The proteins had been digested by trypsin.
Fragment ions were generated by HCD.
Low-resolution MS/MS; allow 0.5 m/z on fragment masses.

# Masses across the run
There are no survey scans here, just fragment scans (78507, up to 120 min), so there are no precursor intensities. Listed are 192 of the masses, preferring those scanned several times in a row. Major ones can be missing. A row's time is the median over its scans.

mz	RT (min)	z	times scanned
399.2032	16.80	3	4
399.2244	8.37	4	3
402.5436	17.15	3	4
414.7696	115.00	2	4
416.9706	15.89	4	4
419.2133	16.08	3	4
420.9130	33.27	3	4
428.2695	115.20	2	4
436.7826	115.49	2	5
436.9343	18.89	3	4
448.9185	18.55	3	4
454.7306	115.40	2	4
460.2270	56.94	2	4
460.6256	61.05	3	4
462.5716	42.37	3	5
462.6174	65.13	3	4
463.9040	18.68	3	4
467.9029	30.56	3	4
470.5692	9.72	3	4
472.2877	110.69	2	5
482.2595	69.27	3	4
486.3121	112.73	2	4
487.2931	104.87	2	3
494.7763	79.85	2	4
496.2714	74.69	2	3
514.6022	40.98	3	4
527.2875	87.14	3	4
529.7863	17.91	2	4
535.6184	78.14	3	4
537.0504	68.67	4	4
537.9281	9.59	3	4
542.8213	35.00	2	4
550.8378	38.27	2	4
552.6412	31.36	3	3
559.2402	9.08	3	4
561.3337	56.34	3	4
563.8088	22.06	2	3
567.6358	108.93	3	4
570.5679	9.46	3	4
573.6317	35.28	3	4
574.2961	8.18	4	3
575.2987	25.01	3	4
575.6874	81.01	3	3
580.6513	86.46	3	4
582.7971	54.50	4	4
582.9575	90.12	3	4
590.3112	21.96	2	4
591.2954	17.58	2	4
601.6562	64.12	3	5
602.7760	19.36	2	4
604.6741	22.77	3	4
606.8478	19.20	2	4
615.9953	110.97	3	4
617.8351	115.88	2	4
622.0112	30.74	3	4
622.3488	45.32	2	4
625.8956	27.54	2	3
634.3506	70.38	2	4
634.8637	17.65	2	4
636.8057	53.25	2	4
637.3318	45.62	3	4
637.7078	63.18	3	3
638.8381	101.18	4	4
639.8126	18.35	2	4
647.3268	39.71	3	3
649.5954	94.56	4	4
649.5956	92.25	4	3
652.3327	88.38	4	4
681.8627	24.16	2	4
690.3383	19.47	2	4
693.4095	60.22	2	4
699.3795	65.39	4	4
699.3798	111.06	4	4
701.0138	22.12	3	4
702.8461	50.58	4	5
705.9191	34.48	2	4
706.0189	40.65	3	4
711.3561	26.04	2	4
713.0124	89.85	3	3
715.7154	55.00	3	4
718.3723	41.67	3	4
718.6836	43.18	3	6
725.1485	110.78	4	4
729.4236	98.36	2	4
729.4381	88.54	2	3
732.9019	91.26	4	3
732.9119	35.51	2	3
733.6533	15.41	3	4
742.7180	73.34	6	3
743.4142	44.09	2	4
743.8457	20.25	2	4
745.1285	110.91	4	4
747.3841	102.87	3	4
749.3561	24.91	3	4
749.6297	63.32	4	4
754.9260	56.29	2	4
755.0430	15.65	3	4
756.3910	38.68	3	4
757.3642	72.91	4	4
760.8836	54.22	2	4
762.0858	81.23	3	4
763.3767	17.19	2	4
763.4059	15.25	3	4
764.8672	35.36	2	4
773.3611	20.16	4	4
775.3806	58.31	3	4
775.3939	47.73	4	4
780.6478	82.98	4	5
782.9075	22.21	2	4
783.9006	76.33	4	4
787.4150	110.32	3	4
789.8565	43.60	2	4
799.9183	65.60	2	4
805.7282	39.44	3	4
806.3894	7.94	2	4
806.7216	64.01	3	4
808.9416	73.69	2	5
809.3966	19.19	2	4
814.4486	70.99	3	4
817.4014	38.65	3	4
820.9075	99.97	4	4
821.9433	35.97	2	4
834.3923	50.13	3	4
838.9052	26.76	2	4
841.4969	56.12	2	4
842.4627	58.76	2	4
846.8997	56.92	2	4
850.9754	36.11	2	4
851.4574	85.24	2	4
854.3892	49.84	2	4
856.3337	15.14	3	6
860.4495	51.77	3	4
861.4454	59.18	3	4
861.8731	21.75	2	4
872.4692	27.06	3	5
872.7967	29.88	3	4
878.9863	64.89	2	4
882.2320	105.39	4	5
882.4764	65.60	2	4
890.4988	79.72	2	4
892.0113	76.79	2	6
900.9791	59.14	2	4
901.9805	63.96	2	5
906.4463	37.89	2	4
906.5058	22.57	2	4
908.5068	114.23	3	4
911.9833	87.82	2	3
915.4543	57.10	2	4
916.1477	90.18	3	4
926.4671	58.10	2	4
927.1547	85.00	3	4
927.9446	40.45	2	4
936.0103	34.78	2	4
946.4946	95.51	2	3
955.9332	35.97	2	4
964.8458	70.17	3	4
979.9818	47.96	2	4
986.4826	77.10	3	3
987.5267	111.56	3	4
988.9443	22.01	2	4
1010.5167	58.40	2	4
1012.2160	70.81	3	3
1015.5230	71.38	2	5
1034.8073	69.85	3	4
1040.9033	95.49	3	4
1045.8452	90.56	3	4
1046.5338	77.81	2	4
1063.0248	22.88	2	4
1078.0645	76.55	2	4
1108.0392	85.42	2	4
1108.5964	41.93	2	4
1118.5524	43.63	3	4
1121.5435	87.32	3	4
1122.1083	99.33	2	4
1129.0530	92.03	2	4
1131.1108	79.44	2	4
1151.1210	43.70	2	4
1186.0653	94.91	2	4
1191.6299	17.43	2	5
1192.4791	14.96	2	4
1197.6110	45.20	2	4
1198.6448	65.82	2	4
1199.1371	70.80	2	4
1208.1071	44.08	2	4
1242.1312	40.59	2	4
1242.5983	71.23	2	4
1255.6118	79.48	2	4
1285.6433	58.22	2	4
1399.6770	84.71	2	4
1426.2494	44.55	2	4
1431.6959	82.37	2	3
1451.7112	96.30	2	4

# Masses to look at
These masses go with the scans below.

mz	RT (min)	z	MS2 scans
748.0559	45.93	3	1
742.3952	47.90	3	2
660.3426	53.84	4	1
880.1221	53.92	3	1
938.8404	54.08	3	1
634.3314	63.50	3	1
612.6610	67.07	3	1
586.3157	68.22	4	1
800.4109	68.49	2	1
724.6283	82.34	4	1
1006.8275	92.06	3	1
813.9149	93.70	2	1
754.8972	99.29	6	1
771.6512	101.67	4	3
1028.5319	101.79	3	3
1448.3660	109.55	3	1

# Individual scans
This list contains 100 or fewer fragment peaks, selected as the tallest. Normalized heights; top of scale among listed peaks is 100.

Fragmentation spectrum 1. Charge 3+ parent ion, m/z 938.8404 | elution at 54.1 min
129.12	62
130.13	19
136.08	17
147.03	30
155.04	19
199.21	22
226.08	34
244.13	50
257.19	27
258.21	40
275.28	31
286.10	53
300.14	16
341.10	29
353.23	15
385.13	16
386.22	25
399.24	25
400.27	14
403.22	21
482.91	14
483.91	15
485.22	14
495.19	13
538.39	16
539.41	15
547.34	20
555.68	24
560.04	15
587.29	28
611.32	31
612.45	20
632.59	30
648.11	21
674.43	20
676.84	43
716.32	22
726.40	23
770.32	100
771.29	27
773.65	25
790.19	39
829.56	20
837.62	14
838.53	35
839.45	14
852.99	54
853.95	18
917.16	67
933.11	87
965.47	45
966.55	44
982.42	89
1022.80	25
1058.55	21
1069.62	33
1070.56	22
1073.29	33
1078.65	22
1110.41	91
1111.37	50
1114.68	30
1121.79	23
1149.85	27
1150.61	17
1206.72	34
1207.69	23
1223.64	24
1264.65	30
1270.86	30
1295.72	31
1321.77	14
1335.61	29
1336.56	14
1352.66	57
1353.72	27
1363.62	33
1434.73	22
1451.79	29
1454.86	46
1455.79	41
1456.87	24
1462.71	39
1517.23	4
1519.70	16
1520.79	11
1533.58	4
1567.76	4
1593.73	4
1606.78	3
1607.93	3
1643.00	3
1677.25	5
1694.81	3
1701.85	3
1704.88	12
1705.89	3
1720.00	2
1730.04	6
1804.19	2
Peak annotations: {"129.12": "y1-H2O", "147.03": "y1", "257.19": "y2-H2O", "275.28": "y2", "403.22": "y3", "555.68": "b10++", "587.29": "y5", "676.84": "y12++", "716.32": "y6", "726.40": "y13++", "770.32": "b7", "771.29": "b7 isotope", "829.56": "y7", "852.99": "y16++", "917.16": "y17++", "933.11": "precursor-H2O+++", "982.42": "b9", "1078.65": "y20-H2O++", "1110.41": "b10", "1111.37": "b10 isotope", "1114.68": "b21++", "1206.72": "b23++", "1264.65": "b12", "1270.86": "b24++", "1295.72": "y11", "1352.66": "y12", "1353.72": "y12 isotope", "1363.62": "b13", "1451.79": "y13", "1462.71": "b14", "1519.70": "b15", "1520.79": "b15 isotope", "1607.93": "y15", "1701.85": "a17", "1704.88": "y16", "1705.89": "y16 isotope", "1730.04": "b17"}
Best candidate: NAREGIEPDQPGVVGPIKQIEALQQK
Confidence in the match: very high

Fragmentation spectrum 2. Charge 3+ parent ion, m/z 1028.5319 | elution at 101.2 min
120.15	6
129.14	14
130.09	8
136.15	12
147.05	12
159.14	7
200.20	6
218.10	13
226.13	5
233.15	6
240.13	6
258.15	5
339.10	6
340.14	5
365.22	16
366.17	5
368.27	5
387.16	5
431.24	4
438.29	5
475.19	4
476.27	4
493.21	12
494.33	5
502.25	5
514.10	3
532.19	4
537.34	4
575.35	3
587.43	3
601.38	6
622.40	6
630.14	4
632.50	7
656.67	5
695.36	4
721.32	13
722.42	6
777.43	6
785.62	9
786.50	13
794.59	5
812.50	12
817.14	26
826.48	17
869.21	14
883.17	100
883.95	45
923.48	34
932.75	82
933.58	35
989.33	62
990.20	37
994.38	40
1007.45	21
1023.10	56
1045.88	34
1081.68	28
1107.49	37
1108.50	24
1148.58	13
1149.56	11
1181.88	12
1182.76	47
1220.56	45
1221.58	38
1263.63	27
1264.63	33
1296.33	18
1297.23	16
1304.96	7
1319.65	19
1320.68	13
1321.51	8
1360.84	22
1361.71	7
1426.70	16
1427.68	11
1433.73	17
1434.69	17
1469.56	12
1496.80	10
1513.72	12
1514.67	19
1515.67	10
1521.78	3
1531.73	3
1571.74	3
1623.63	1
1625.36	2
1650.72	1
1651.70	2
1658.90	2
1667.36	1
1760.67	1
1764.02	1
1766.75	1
Peak annotations: {"120.15": "imm(F)", "136.15": "imm(Y)", "147.05": "y1", "218.10": "y2", "233.15": "a2", "365.22": "y3", "366.17": "y3 isotope", "475.19": "y4-H2O", "493.21": "y4", "494.33": "y4 isotope", "532.19": "b4", "622.40": "y5", "632.50": "b10++", "695.36": "b5", "721.32": "y6", "722.42": "y6 isotope", "785.62": "y14++", "817.14": "b13-H2O++", "883.17": "b14++", "923.48": "y8", "932.75": "b15++", "989.33": "b16++", "994.38": "y9", "1007.45": "a8", "1045.88": "b17++", "1081.68": "y19++", "1107.49": "y10", "1108.50": "y10 isotope", "1148.58": "b9", "1149.56": "b9 isotope", "1181.88": "b20++", "1220.56": "y11", "1221.58": "y11 isotope", "1263.63": "b10", "1296.33": "b22++", "1319.65": "y12", "1320.68": "y12 isotope", "1426.70": "b11", "1427.68": "b11 isotope", "1433.73": "y13", "1434.69": "y13 isotope", "1469.56": "b25++", "1513.72": "b12", "1650.72": "b13"}
Best candidate: IFDRYLNLLDYSHNVLLASDVEQFAK
Confidence in the match: very high

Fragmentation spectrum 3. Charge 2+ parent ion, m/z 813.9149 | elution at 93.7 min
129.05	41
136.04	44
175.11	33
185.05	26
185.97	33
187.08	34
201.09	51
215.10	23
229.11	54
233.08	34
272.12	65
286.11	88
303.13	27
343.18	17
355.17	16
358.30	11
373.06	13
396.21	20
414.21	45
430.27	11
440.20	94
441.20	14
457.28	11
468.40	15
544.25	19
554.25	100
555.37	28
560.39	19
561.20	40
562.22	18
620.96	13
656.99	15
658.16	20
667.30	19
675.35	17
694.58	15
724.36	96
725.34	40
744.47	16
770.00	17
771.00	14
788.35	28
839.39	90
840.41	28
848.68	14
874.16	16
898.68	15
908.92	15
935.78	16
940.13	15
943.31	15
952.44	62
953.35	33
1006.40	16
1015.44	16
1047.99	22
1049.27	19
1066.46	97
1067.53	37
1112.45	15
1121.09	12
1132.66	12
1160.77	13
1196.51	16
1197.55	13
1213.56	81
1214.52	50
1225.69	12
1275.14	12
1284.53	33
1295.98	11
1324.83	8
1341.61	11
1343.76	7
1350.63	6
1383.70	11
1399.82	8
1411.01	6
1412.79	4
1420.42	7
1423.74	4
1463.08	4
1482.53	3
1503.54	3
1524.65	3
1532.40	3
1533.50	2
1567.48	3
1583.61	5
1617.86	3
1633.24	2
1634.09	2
Peak annotations: {"175.11": "y1", "201.09": "a2", "229.11": "b2", "272.12": "y2", "286.11": "b3", "343.18": "y3", "396.21": "b4-H2O", "414.21": "b4", "440.20": "y4", "441.20": "y4 isotope", "544.25": "b5-NH3", "554.25": "y5", "555.37": "y5 isotope", "561.20": "b5", "562.22": "b5 isotope", "658.16": "b6-NH3", "667.30": "y6", "675.35": "b6", "724.36": "y7", "725.34": "y7 isotope", "788.35": "b7", "839.39": "y8", "840.41": "y8 isotope", "943.31": "b9-NH3", "952.44": "y9", "953.35": "y9 isotope", "1066.46": "y10", "1067.53": "y10 isotope", "1196.51": "y11-NH3", "1197.55": "y11-NH3 isotope", "1213.56": "y11", "1214.52": "y11 isotope", "1284.53": "b12", "1341.61": "y12"}
Best candidate: [+27.9949]-SLGQFNLDGINPAPR
Confidence in the match: moderate
Lower-ranked matches: S[+27.9949]LGQFNLDGINPAPR [very low]
Positional isomers that this scan does not fully resolve.

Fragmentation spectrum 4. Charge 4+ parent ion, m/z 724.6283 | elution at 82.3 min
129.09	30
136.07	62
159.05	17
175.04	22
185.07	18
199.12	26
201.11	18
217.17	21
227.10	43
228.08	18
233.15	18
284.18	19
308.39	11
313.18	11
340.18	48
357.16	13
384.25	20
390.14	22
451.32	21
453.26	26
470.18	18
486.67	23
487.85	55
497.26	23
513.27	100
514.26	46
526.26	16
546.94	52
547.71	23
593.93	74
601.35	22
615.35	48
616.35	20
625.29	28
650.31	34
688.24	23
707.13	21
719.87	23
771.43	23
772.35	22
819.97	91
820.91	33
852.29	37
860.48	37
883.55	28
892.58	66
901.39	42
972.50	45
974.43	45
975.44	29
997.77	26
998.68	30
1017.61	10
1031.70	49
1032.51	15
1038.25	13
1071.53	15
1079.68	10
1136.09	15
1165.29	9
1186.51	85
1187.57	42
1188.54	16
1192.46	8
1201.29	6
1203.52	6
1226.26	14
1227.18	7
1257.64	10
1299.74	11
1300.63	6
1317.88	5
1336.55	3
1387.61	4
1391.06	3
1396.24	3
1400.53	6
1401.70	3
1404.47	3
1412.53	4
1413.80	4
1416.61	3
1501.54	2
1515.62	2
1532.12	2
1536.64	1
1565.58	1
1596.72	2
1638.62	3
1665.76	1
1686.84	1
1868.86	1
Peak annotations: {"175.04": "y1", "185.07": "b2", "308.39": "y5++", "313.18": "b4", "384.25": "b5", "451.32": "b9++", "486.67": "b10++", "487.85": "y8++", "497.26": "b6", "546.94": "y14+++", "593.93": "y10++ or b12++", "615.35": "y5", "616.35": "y5 isotope", "625.29": "b7", "650.31": "y11++", "707.13": "y12++", "771.43": "y13++", "819.97": "y14++", "901.39": "b9", "972.50": "b10", "974.43": "y8", "975.44": "y8 isotope", "1071.53": "b11", "1136.09": "y20++", "1186.51": "b12 or y10", "1257.64": "b13", "1299.74": "y11", "1300.63": "y11 isotope", "1336.55": "b14-H2O", "1596.72": "b16"}
Best candidate: SPAGAIQFEAVDAPEIIPDPFDPSKKR
Confidence in the match: high

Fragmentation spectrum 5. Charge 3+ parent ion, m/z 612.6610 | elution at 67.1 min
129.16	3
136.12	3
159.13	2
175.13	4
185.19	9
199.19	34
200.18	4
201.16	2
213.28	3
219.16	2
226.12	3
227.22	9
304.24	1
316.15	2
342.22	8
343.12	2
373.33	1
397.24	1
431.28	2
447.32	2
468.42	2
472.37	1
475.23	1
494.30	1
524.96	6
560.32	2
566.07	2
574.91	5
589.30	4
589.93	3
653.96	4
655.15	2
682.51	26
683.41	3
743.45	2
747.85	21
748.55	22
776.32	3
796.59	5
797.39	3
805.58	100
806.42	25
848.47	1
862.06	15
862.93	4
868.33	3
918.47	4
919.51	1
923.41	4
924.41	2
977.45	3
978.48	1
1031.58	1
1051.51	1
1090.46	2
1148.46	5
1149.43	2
Peak annotations: {"136.12": "imm(Y)", "175.13": "y1", "574.91": "y10++", "748.55": "y13++", "1148.46": "y10"}
Best candidate: KVLFSLGGSFLYYADR
Confidence in the match: low

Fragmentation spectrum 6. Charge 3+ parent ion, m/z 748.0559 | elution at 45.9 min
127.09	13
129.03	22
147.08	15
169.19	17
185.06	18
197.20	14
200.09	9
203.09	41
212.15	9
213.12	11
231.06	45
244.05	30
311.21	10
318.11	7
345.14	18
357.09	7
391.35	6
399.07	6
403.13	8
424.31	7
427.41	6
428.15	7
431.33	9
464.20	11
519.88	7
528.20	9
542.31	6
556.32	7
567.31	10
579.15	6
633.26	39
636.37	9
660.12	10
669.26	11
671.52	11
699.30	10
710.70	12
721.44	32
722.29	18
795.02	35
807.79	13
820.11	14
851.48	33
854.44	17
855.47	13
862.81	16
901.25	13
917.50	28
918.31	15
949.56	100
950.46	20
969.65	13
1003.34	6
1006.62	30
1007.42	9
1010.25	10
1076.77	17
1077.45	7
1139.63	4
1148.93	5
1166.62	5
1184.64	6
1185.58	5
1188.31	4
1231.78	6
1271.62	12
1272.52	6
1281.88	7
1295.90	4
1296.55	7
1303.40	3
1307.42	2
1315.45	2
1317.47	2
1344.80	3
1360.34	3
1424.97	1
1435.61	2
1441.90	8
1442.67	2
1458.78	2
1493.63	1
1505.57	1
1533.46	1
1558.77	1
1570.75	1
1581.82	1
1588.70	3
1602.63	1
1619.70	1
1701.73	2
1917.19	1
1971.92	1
Peak annotations: {"129.03": "y1-H2O", "147.08": "y1", "203.09": "a2", "213.12": "b2-H2O", "231.06": "b2", "345.14": "b3", "556.32": "y5", "633.26": "y18+++", "636.37": "y12++ or b6-H2O", "669.26": "y6", "671.52": "y19+++", "721.44": "y14++", "795.02": "y15++", "851.48": "y16++", "854.44": "y8", "901.25": "y17++", "949.56": "y18++", "969.65": "y9", "1006.62": "y19++", "1166.62": "y11-H2O", "1184.64": "y11", "1185.58": "y11 isotope", "1271.62": "y12", "1272.52": "y12 isotope", "1441.90": "y14", "1588.70": "y15", "1701.73": "y16"}
Best candidate: TENPVIM[+15.9949]GLSSQN[+0.9840]GQLRGPVK
Confidence in the match: high
Lower-ranked matches: TENPVIM[+15.9949]GLSSQNGQ[+0.9840]LRGPVK [very low]
Positional isomers that this scan does not fully resolve.

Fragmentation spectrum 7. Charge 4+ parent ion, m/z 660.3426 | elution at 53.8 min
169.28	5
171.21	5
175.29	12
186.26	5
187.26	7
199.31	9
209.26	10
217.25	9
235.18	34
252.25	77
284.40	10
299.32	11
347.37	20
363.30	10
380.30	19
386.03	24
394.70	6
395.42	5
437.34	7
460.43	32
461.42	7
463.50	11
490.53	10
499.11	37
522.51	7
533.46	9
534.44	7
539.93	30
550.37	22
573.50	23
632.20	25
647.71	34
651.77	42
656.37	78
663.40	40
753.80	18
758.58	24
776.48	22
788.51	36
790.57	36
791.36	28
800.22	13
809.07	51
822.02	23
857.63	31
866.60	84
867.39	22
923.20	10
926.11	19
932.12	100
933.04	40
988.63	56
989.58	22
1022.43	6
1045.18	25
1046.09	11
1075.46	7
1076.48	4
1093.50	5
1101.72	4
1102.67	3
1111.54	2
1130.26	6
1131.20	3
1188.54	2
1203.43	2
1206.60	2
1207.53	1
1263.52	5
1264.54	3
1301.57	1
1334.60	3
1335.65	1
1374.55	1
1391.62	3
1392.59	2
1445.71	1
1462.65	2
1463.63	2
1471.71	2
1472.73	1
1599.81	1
Peak annotations: {"175.29": "y1", "235.18": "b2-NH3", "252.25": "b2", "347.37": "y3", "363.30": "b3-NH3", "380.30": "b3", "394.70": "y7++", "437.34": "b4", "460.43": "y4", "461.42": "y4 isotope", "463.50": "y8++", "499.11": "y9++", "539.93": "y14+++", "550.37": "b5", "573.50": "y5", "663.40": "b6", "753.80": "y20+++", "758.58": "b7-H2O or y13++", "776.48": "b7", "788.51": "y7", "800.22": "y14-H2O++", "809.07": "y14++", "822.02": "b14++", "857.63": "b15++", "866.60": "y15++", "923.20": "y16-H2O++", "926.11": "b16++", "932.12": "y16++", "988.63": "y17++", "1045.18": "y18++", "1101.72": "y19++", "1130.26": "y20++"}
Best candidate: NHQGLLLMDTTFRDAHQSLLATR
Confidence in the match: very high

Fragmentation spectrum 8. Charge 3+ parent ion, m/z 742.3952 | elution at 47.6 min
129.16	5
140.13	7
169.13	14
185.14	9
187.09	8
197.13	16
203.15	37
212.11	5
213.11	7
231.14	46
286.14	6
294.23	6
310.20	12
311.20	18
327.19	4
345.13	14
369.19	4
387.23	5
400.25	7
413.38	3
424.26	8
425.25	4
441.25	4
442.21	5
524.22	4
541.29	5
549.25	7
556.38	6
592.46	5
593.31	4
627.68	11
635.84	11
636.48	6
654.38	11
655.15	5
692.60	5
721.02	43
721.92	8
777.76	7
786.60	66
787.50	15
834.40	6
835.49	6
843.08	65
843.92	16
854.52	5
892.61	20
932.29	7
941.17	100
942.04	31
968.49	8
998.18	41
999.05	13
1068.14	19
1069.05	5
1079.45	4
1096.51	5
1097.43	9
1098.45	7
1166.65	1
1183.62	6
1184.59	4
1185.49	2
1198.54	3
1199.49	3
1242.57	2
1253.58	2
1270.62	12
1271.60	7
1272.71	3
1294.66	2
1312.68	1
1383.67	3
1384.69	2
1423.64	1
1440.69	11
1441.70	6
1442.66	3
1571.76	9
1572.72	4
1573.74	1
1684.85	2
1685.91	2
Relative to scan 6, this peptide measures about 16.98 Da lighter. Recurring here: that scan's b2, b3, y8 and y14++. Moved by the same mass, divided by the ion's charge: that scan's y15 to 1571.76, y15++ to 786.60, y16 to 1684.85, y16++ to 843.08, y17++ to 892.61.
Peak annotations: {"129.16": "y1-H2O", "203.15": "a2", "213.11": "b2-H2O", "231.14": "b2", "327.19": "b3-H2O", "345.13": "b3", "400.25": "y4", "424.26": "y12+++ or b4-H2O", "442.21": "b4", "524.22": "b5-NH3", "541.29": "b5", "592.46": "y11++", "627.68": "y18+++ or y12-NH3++", "635.84": "y12++", "654.38": "b6", "692.60": "y13++", "721.02": "y14++", "786.60": "y15++", "835.49": "b16++", "843.08": "y16++", "854.52": "y8", "892.61": "y17++", "941.17": "y18++", "968.49": "y9", "998.18": "y19++", "1096.51": "y10", "1183.62": "y11", "1184.59": "y11 isotope", "1253.58": "y12-NH3", "1270.62": "y12", "1271.60": "y12 isotope", "1383.67": "y13", "1384.69": "y13 isotope", "1440.69": "y14", "1441.70": "y14 isotope", "1571.76": "y15", "1572.72": "y15 isotope", "1684.85": "y16", "1685.91": "y16 isotope"}
Best candidate: TENPVIMGLSSQNGQLRGPVK
Confidence in the match: very high

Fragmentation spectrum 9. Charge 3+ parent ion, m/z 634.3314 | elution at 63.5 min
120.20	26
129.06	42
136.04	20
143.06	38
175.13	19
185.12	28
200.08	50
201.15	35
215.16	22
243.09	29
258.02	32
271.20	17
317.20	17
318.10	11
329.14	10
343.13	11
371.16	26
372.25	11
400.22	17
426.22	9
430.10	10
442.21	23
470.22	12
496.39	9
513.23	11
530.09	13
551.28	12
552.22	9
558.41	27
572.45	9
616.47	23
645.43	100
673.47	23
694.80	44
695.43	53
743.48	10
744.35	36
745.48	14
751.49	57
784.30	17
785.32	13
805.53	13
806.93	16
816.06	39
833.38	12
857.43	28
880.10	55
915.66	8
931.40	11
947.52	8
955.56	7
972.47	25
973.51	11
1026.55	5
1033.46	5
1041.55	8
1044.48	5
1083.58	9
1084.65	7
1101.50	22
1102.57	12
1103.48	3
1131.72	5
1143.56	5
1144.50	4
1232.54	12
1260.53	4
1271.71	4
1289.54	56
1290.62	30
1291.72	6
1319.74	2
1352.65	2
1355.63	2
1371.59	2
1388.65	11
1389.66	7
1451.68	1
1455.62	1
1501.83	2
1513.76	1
Peak annotations: {"129.06": "y1-H2O", "136.04": "b4++", "143.06": "b2", "200.08": "b3", "243.09": "a4", "271.20": "b4", "317.20": "y2", "400.22": "b5", "513.23": "b6", "551.28": "y9++", "558.41": "y4", "645.43": "y11++", "673.47": "y5", "694.80": "y12++", "744.35": "y6", "745.48": "y6 isotope", "751.49": "y13++", "806.93": "y14-H2O++", "816.06": "y14++", "857.43": "y7", "880.10": "y16++", "915.66": "y17++", "955.56": "y8-NH3", "972.47": "y8", "973.51": "y8 isotope", "1026.55": "b11-H2O", "1044.48": "b11", "1101.50": "y9", "1102.57": "y9 isotope", "1232.54": "y10", "1271.71": "y11-H2O", "1289.54": "y11", "1290.62": "y11 isotope", "1388.65": "y12", "1389.66": "y12 isotope", "1501.83": "y13"}
Best candidate: AAGAELVGMEDLADQIK[+42.0106]K
Confidence in the match: very low

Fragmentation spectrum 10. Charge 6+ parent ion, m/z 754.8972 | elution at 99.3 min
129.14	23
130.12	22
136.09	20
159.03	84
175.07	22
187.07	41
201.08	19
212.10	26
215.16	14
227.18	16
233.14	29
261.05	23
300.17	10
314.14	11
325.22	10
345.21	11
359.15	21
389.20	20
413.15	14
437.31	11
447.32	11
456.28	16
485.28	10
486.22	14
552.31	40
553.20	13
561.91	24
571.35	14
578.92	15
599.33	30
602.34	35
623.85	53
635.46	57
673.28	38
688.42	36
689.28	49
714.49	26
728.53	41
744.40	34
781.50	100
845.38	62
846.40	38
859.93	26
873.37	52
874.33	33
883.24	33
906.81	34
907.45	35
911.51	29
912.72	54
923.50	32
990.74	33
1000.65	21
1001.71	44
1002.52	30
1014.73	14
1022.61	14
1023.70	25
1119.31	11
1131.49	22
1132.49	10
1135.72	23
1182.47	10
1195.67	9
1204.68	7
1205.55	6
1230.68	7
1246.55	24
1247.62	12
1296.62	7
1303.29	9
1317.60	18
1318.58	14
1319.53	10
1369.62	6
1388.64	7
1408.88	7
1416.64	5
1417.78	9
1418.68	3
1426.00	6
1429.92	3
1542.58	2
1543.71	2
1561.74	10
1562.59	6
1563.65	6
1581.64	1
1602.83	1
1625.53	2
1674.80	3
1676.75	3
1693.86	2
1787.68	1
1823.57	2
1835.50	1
Peak annotations: {"129.14": "a1", "136.09": "imm(Y)", "159.03": "imm(W)", "175.07": "y1", "187.07": "b3++", "227.18": "b2-NH3", "300.17": "b5++", "345.21": "a3 or y5++", "389.20": "y3", "437.31": "y7++", "456.28": "b8++", "486.22": "b4", "552.31": "y4", "553.20": "y4 isotope", "561.91": "b10++", "571.35": "a5", "599.33": "b5", "623.85": "y10++", "635.46": "b11++", "688.42": "y11++", "689.28": "y5", "728.53": "b12++", "781.50": "y13++ or b7-NH3", "873.37": "y7", "874.33": "y7 isotope", "911.51": "b8", "923.50": "y24+++", "990.74": "y26+++", "1002.52": "y8", "1023.70": "y27+++", "1131.49": "y9", "1132.49": "y9 isotope", "1135.72": "y20++", "1246.55": "y10", "1247.62": "y10 isotope", "1543.71": "y13-H2O", "1561.74": "y13", "1562.59": "y13 isotope", "1674.80": "y14"}
Best candidate: RSELIAKIPNFWVTTFVNHPQVSALLGEEDEEALHYLTR via the M+1 peak
Confidence in the match: high

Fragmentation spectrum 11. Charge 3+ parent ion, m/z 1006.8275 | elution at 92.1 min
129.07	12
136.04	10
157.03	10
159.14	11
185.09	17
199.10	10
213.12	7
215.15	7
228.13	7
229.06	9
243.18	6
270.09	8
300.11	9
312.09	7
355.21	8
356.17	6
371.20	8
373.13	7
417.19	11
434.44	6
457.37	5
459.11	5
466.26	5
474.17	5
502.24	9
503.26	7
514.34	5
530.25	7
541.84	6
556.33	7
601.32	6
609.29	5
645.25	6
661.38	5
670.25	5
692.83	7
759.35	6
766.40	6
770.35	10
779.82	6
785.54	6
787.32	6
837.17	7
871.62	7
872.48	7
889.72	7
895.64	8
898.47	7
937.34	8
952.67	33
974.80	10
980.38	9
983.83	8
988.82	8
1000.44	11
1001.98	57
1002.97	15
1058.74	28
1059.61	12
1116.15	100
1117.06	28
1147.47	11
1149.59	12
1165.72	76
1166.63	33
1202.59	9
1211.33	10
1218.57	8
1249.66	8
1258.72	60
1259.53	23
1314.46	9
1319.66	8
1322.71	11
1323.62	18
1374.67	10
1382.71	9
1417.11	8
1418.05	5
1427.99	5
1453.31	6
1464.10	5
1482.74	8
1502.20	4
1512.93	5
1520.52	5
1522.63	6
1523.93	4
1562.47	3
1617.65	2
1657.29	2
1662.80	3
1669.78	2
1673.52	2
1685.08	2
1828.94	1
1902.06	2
Peak annotations: {"157.03": "y1-H2O or a2", "159.14": "imm(W)", "185.09": "b2", "355.21": "b4-H2O", "373.13": "b4", "417.19": "y3-NH3", "502.24": "b5", "670.25": "b6-H2O", "759.35": "a7", "766.40": "y13++", "787.32": "b7", "895.64": "y15++", "952.67": "y16++", "1000.44": "precursor-H2O+++", "1001.98": "y17++", "1058.74": "y18++", "1116.15": "y19++", "1165.72": "y20++", "1249.66": "y21-H2O++", "1258.72": "y21++", "1323.62": "y22++", "1417.11": "y24++", "1828.94": "b16"}
Best candidate: LASTEWVDIVNEENEVIAQASREQMR via the M+1 peak
Confidence in the match: very high

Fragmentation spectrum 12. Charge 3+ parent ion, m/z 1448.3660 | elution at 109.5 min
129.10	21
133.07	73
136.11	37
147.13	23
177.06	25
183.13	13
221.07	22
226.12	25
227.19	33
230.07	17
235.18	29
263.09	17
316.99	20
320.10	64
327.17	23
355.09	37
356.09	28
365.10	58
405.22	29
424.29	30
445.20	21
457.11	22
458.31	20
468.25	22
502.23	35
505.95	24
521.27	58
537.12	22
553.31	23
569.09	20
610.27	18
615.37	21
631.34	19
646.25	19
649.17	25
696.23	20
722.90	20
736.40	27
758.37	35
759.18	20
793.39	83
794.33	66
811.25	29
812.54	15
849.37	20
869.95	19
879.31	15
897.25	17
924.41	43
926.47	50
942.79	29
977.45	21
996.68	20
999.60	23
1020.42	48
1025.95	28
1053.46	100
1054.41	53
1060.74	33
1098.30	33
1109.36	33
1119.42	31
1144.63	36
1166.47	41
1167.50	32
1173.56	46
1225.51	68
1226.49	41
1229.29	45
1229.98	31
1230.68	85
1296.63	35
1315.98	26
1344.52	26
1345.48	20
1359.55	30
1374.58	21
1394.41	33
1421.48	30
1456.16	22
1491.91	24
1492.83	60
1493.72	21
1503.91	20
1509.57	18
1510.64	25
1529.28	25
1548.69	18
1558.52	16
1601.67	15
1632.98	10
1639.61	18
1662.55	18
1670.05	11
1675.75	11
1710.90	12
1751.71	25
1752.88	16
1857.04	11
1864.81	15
Peak annotations: {"129.10": "y1-H2O", "136.11": "imm(Y)", "147.13": "y1", "183.13": "y3++", "235.18": "a2", "263.09": "b2", "320.10": "b3", "365.10": "y3", "405.22": "a4", "502.23": "b5-H2O", "521.27": "y5", "615.37": "b6-H2O", "631.34": "y6-H2O", "649.17": "y6", "736.40": "y7", "793.39": "y8", "849.37": "b8", "924.41": "y9", "1053.46": "y10", "1054.41": "y10 isotope", "1144.63": "y21++", "1166.47": "y11", "1167.50": "y11 isotope", "1230.68": "b11", "1296.63": "b23++", "1359.55": "b12", "1509.57": "y14", "1751.71": "y16", "1752.88": "y16 isotope", "1864.81": "y17"}
Best candidate: VYGLSLSEFFSEPEKPDEPQVVINQDDLIEMGSQGVSMK via the M+1 peak
Confidence in the match: high

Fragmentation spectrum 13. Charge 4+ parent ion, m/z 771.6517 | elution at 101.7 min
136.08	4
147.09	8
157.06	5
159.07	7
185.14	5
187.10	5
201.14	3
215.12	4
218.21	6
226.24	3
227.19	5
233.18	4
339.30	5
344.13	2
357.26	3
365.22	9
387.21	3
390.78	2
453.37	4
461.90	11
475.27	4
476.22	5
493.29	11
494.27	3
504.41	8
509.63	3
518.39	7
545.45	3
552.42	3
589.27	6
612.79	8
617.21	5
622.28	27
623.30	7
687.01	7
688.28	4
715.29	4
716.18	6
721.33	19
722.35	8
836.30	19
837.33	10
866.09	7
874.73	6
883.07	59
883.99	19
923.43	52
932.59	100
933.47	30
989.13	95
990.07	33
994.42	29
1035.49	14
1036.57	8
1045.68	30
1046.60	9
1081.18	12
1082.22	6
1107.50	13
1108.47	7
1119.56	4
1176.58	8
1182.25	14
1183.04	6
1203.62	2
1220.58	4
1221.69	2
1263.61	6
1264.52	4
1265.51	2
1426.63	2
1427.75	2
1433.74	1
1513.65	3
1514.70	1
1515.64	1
Same neutral mass as scan 2, at another charge and at about the same time. Recurring here: scan 2's y4, y5, y6, y8, y9, y10, y11 and y13.
Peak annotations: {"136.08": "imm(Y)", "147.09": "y1", "201.14": "y2-NH3", "218.21": "y2", "233.18": "a2", "365.22": "y3", "461.90": "b7++", "475.27": "y4-H2O", "476.22": "y4-NH3", "493.29": "y4", "494.27": "y4 isotope", "622.28": "y5", "623.30": "y5 isotope", "721.33": "y6", "722.35": "y6 isotope", "836.30": "y7", "837.33": "y7 isotope", "883.07": "b14++", "923.43": "y8", "932.59": "b15++", "989.13": "b16++", "994.42": "y9", "1035.49": "b8", "1036.57": "b8 isotope", "1045.68": "b17++", "1081.18": "b18++", "1107.50": "y10", "1108.47": "y10 isotope", "1182.25": "b20++", "1220.58": "y11", "1221.69": "y11 isotope", "1263.61": "b10", "1264.52": "b10 isotope", "1426.63": "b11", "1427.75": "b11 isotope", "1433.74": "y13", "1513.65": "b12", "1514.70": "b12 isotope"}
Best candidate: IFDRYLNLLDYSHNVLLASDVEQFAK
Confidence in the match: very high

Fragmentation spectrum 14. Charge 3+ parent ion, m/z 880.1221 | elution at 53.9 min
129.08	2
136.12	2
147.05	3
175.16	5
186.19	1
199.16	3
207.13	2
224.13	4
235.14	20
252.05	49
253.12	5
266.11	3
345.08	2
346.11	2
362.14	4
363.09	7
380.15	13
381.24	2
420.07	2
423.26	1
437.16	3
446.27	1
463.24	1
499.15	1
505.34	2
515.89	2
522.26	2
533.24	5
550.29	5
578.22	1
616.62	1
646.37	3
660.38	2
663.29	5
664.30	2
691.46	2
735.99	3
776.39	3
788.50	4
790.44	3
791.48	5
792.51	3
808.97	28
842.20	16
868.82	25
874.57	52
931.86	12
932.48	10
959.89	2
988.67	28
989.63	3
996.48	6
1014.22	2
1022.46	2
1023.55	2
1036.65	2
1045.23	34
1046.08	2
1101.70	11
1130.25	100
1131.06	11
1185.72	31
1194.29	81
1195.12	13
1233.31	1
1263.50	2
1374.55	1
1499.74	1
Same neutral mass as scan 7, at another charge and at about the same time. Shared peaks include that scan's y1, y7, y14++, y16++, y17++, y18++, y19++ and y20++.
Peak annotations: {"175.16": "y1", "224.13": "a2", "235.14": "b2-NH3", "252.05": "b2", "362.14": "b3-H2O", "363.09": "b3-NH3", "380.15": "b3", "381.24": "b3 isotope", "420.07": "b4-NH3", "437.16": "b4", "522.26": "a5", "533.24": "b5-NH3", "550.29": "b5", "646.37": "b6-NH3", "660.38": "y6", "663.29": "b6", "664.30": "b6 isotope", "776.39": "b7", "788.50": "y7", "808.97": "y14++", "842.20": "y22+++", "931.86": "y16++", "988.67": "y17++", "996.48": "y9", "1022.46": "b9", "1045.23": "y18++", "1101.70": "y19++", "1130.25": "y20++", "1194.29": "y21++"}
Best candidate: NHQGLLLMDTTFRDAHQSLLATR
Confidence in the match: very high

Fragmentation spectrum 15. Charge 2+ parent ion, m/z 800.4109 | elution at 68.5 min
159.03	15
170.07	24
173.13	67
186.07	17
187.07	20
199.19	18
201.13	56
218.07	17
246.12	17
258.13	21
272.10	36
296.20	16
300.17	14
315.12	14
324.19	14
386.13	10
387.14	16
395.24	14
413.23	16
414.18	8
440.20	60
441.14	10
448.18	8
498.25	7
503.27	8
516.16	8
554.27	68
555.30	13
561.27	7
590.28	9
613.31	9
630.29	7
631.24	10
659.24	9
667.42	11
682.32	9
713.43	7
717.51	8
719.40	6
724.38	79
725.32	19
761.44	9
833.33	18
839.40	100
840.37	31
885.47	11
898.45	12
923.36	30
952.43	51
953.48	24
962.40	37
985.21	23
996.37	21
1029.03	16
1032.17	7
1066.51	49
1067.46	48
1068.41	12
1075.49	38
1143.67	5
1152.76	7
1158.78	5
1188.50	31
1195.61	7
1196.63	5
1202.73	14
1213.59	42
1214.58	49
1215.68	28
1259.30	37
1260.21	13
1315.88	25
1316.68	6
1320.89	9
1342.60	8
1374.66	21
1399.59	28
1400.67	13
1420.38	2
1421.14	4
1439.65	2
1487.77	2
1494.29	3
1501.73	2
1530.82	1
Peak annotations: {"173.13": "a2", "201.13": "b2", "258.13": "b3", "272.10": "y2", "387.14": "b4", "440.20": "y4", "441.14": "y4 isotope", "516.16": "b5-H2O", "554.27": "y5", "555.30": "y5 isotope", "630.29": "b6-H2O", "631.24": "b6-NH3", "667.42": "y6", "724.38": "y7", "725.32": "y7 isotope", "761.44": "b7", "839.40": "y8", "840.37": "y8 isotope", "952.43": "y9", "953.48": "y9 isotope", "1066.51": "y10", "1143.67": "b11-NH3", "1195.61": "y11-H2O", "1213.59": "y11", "1342.60": "y12", "1399.59": "y13", "1400.67": "y13 isotope"}
Best candidate: SLGQ[+0.9840]FNLDGINPAPR
Confidence in the match: moderate
Lower-ranked matches: SLGQFN[+0.9840]LDGINPAPR [very low]
Positional isomers that this scan does not fully resolve.

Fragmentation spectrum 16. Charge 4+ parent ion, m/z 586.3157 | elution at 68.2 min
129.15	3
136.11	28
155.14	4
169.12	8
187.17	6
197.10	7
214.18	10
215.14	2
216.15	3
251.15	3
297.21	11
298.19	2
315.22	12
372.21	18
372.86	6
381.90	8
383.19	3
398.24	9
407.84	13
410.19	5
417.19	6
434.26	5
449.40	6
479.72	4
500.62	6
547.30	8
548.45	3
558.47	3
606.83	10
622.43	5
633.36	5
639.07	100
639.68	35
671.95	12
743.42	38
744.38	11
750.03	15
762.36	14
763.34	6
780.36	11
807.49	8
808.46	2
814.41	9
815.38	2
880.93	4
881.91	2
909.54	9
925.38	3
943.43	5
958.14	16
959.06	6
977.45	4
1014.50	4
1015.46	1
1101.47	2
Peak annotations: {"197.10": "b2-NH3", "214.18": "b2", "297.21": "b3-H2O", "315.22": "b3", "407.84": "y7++", "410.19": "b4-H2O", "558.47": "y10++", "606.83": "y17+++", "622.43": "y11++", "639.07": "y18+++", "671.95": "y12++ or b13++", "750.03": "y14++", "807.49": "y15++", "814.41": "y7", "815.38": "y7 isotope", "880.93": "y16++", "909.54": "y17++", "958.14": "y18++", "1014.50": "y19++"}
Best candidate: VNTIPGFDGVVKDADEAVRIAR
Confidence in the match: very high

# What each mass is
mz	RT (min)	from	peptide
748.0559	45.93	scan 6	TENPVIM[+15.9949]GLSSQN[+0.9840]GQLRGPVK (site uncertain)
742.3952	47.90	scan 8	TENPVIMGLSSQNGQLRGPVK
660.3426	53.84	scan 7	NHQGLLLMDTTFRDAHQSLLATR
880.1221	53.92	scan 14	NHQGLLLMDTTFRDAHQSLLATR
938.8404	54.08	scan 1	NAREGIEPDQPGVVGPIKQIEALQQK
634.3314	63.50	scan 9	AAGAELVGMEDLADQIK[+42.0106]K (only a guess)
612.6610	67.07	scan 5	KVLFSLGGSFLYYADR (only a guess)
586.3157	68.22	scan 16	VNTIPGFDGVVKDADEAVRIAR
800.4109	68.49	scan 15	SLGQ[+0.9840]FNLDGINPAPR (site uncertain)
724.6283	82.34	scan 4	SPAGAIQFEAVDAPEIIPDPFDPSKKR
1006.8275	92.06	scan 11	LASTEWVDIVNEENEVIAQASREQMR via the M+1 peak
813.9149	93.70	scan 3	[+27.9949]-SLGQFNLDGINPAPR (site uncertain)
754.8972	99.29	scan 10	RSELIAKIPNFWVTTFVNHPQVSALLGEEDEEALHYLTR via the M+1 peak
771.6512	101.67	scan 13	IFDRYLNLLDYSHNVLLASDVEQFAK
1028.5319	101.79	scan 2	IFDRYLNLLDYSHNVLLASDVEQFAK
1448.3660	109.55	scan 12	VYGLSLSEFFSEPEKPDEPQVVINQDDLIEMGSQGVSMK via the M+1 peak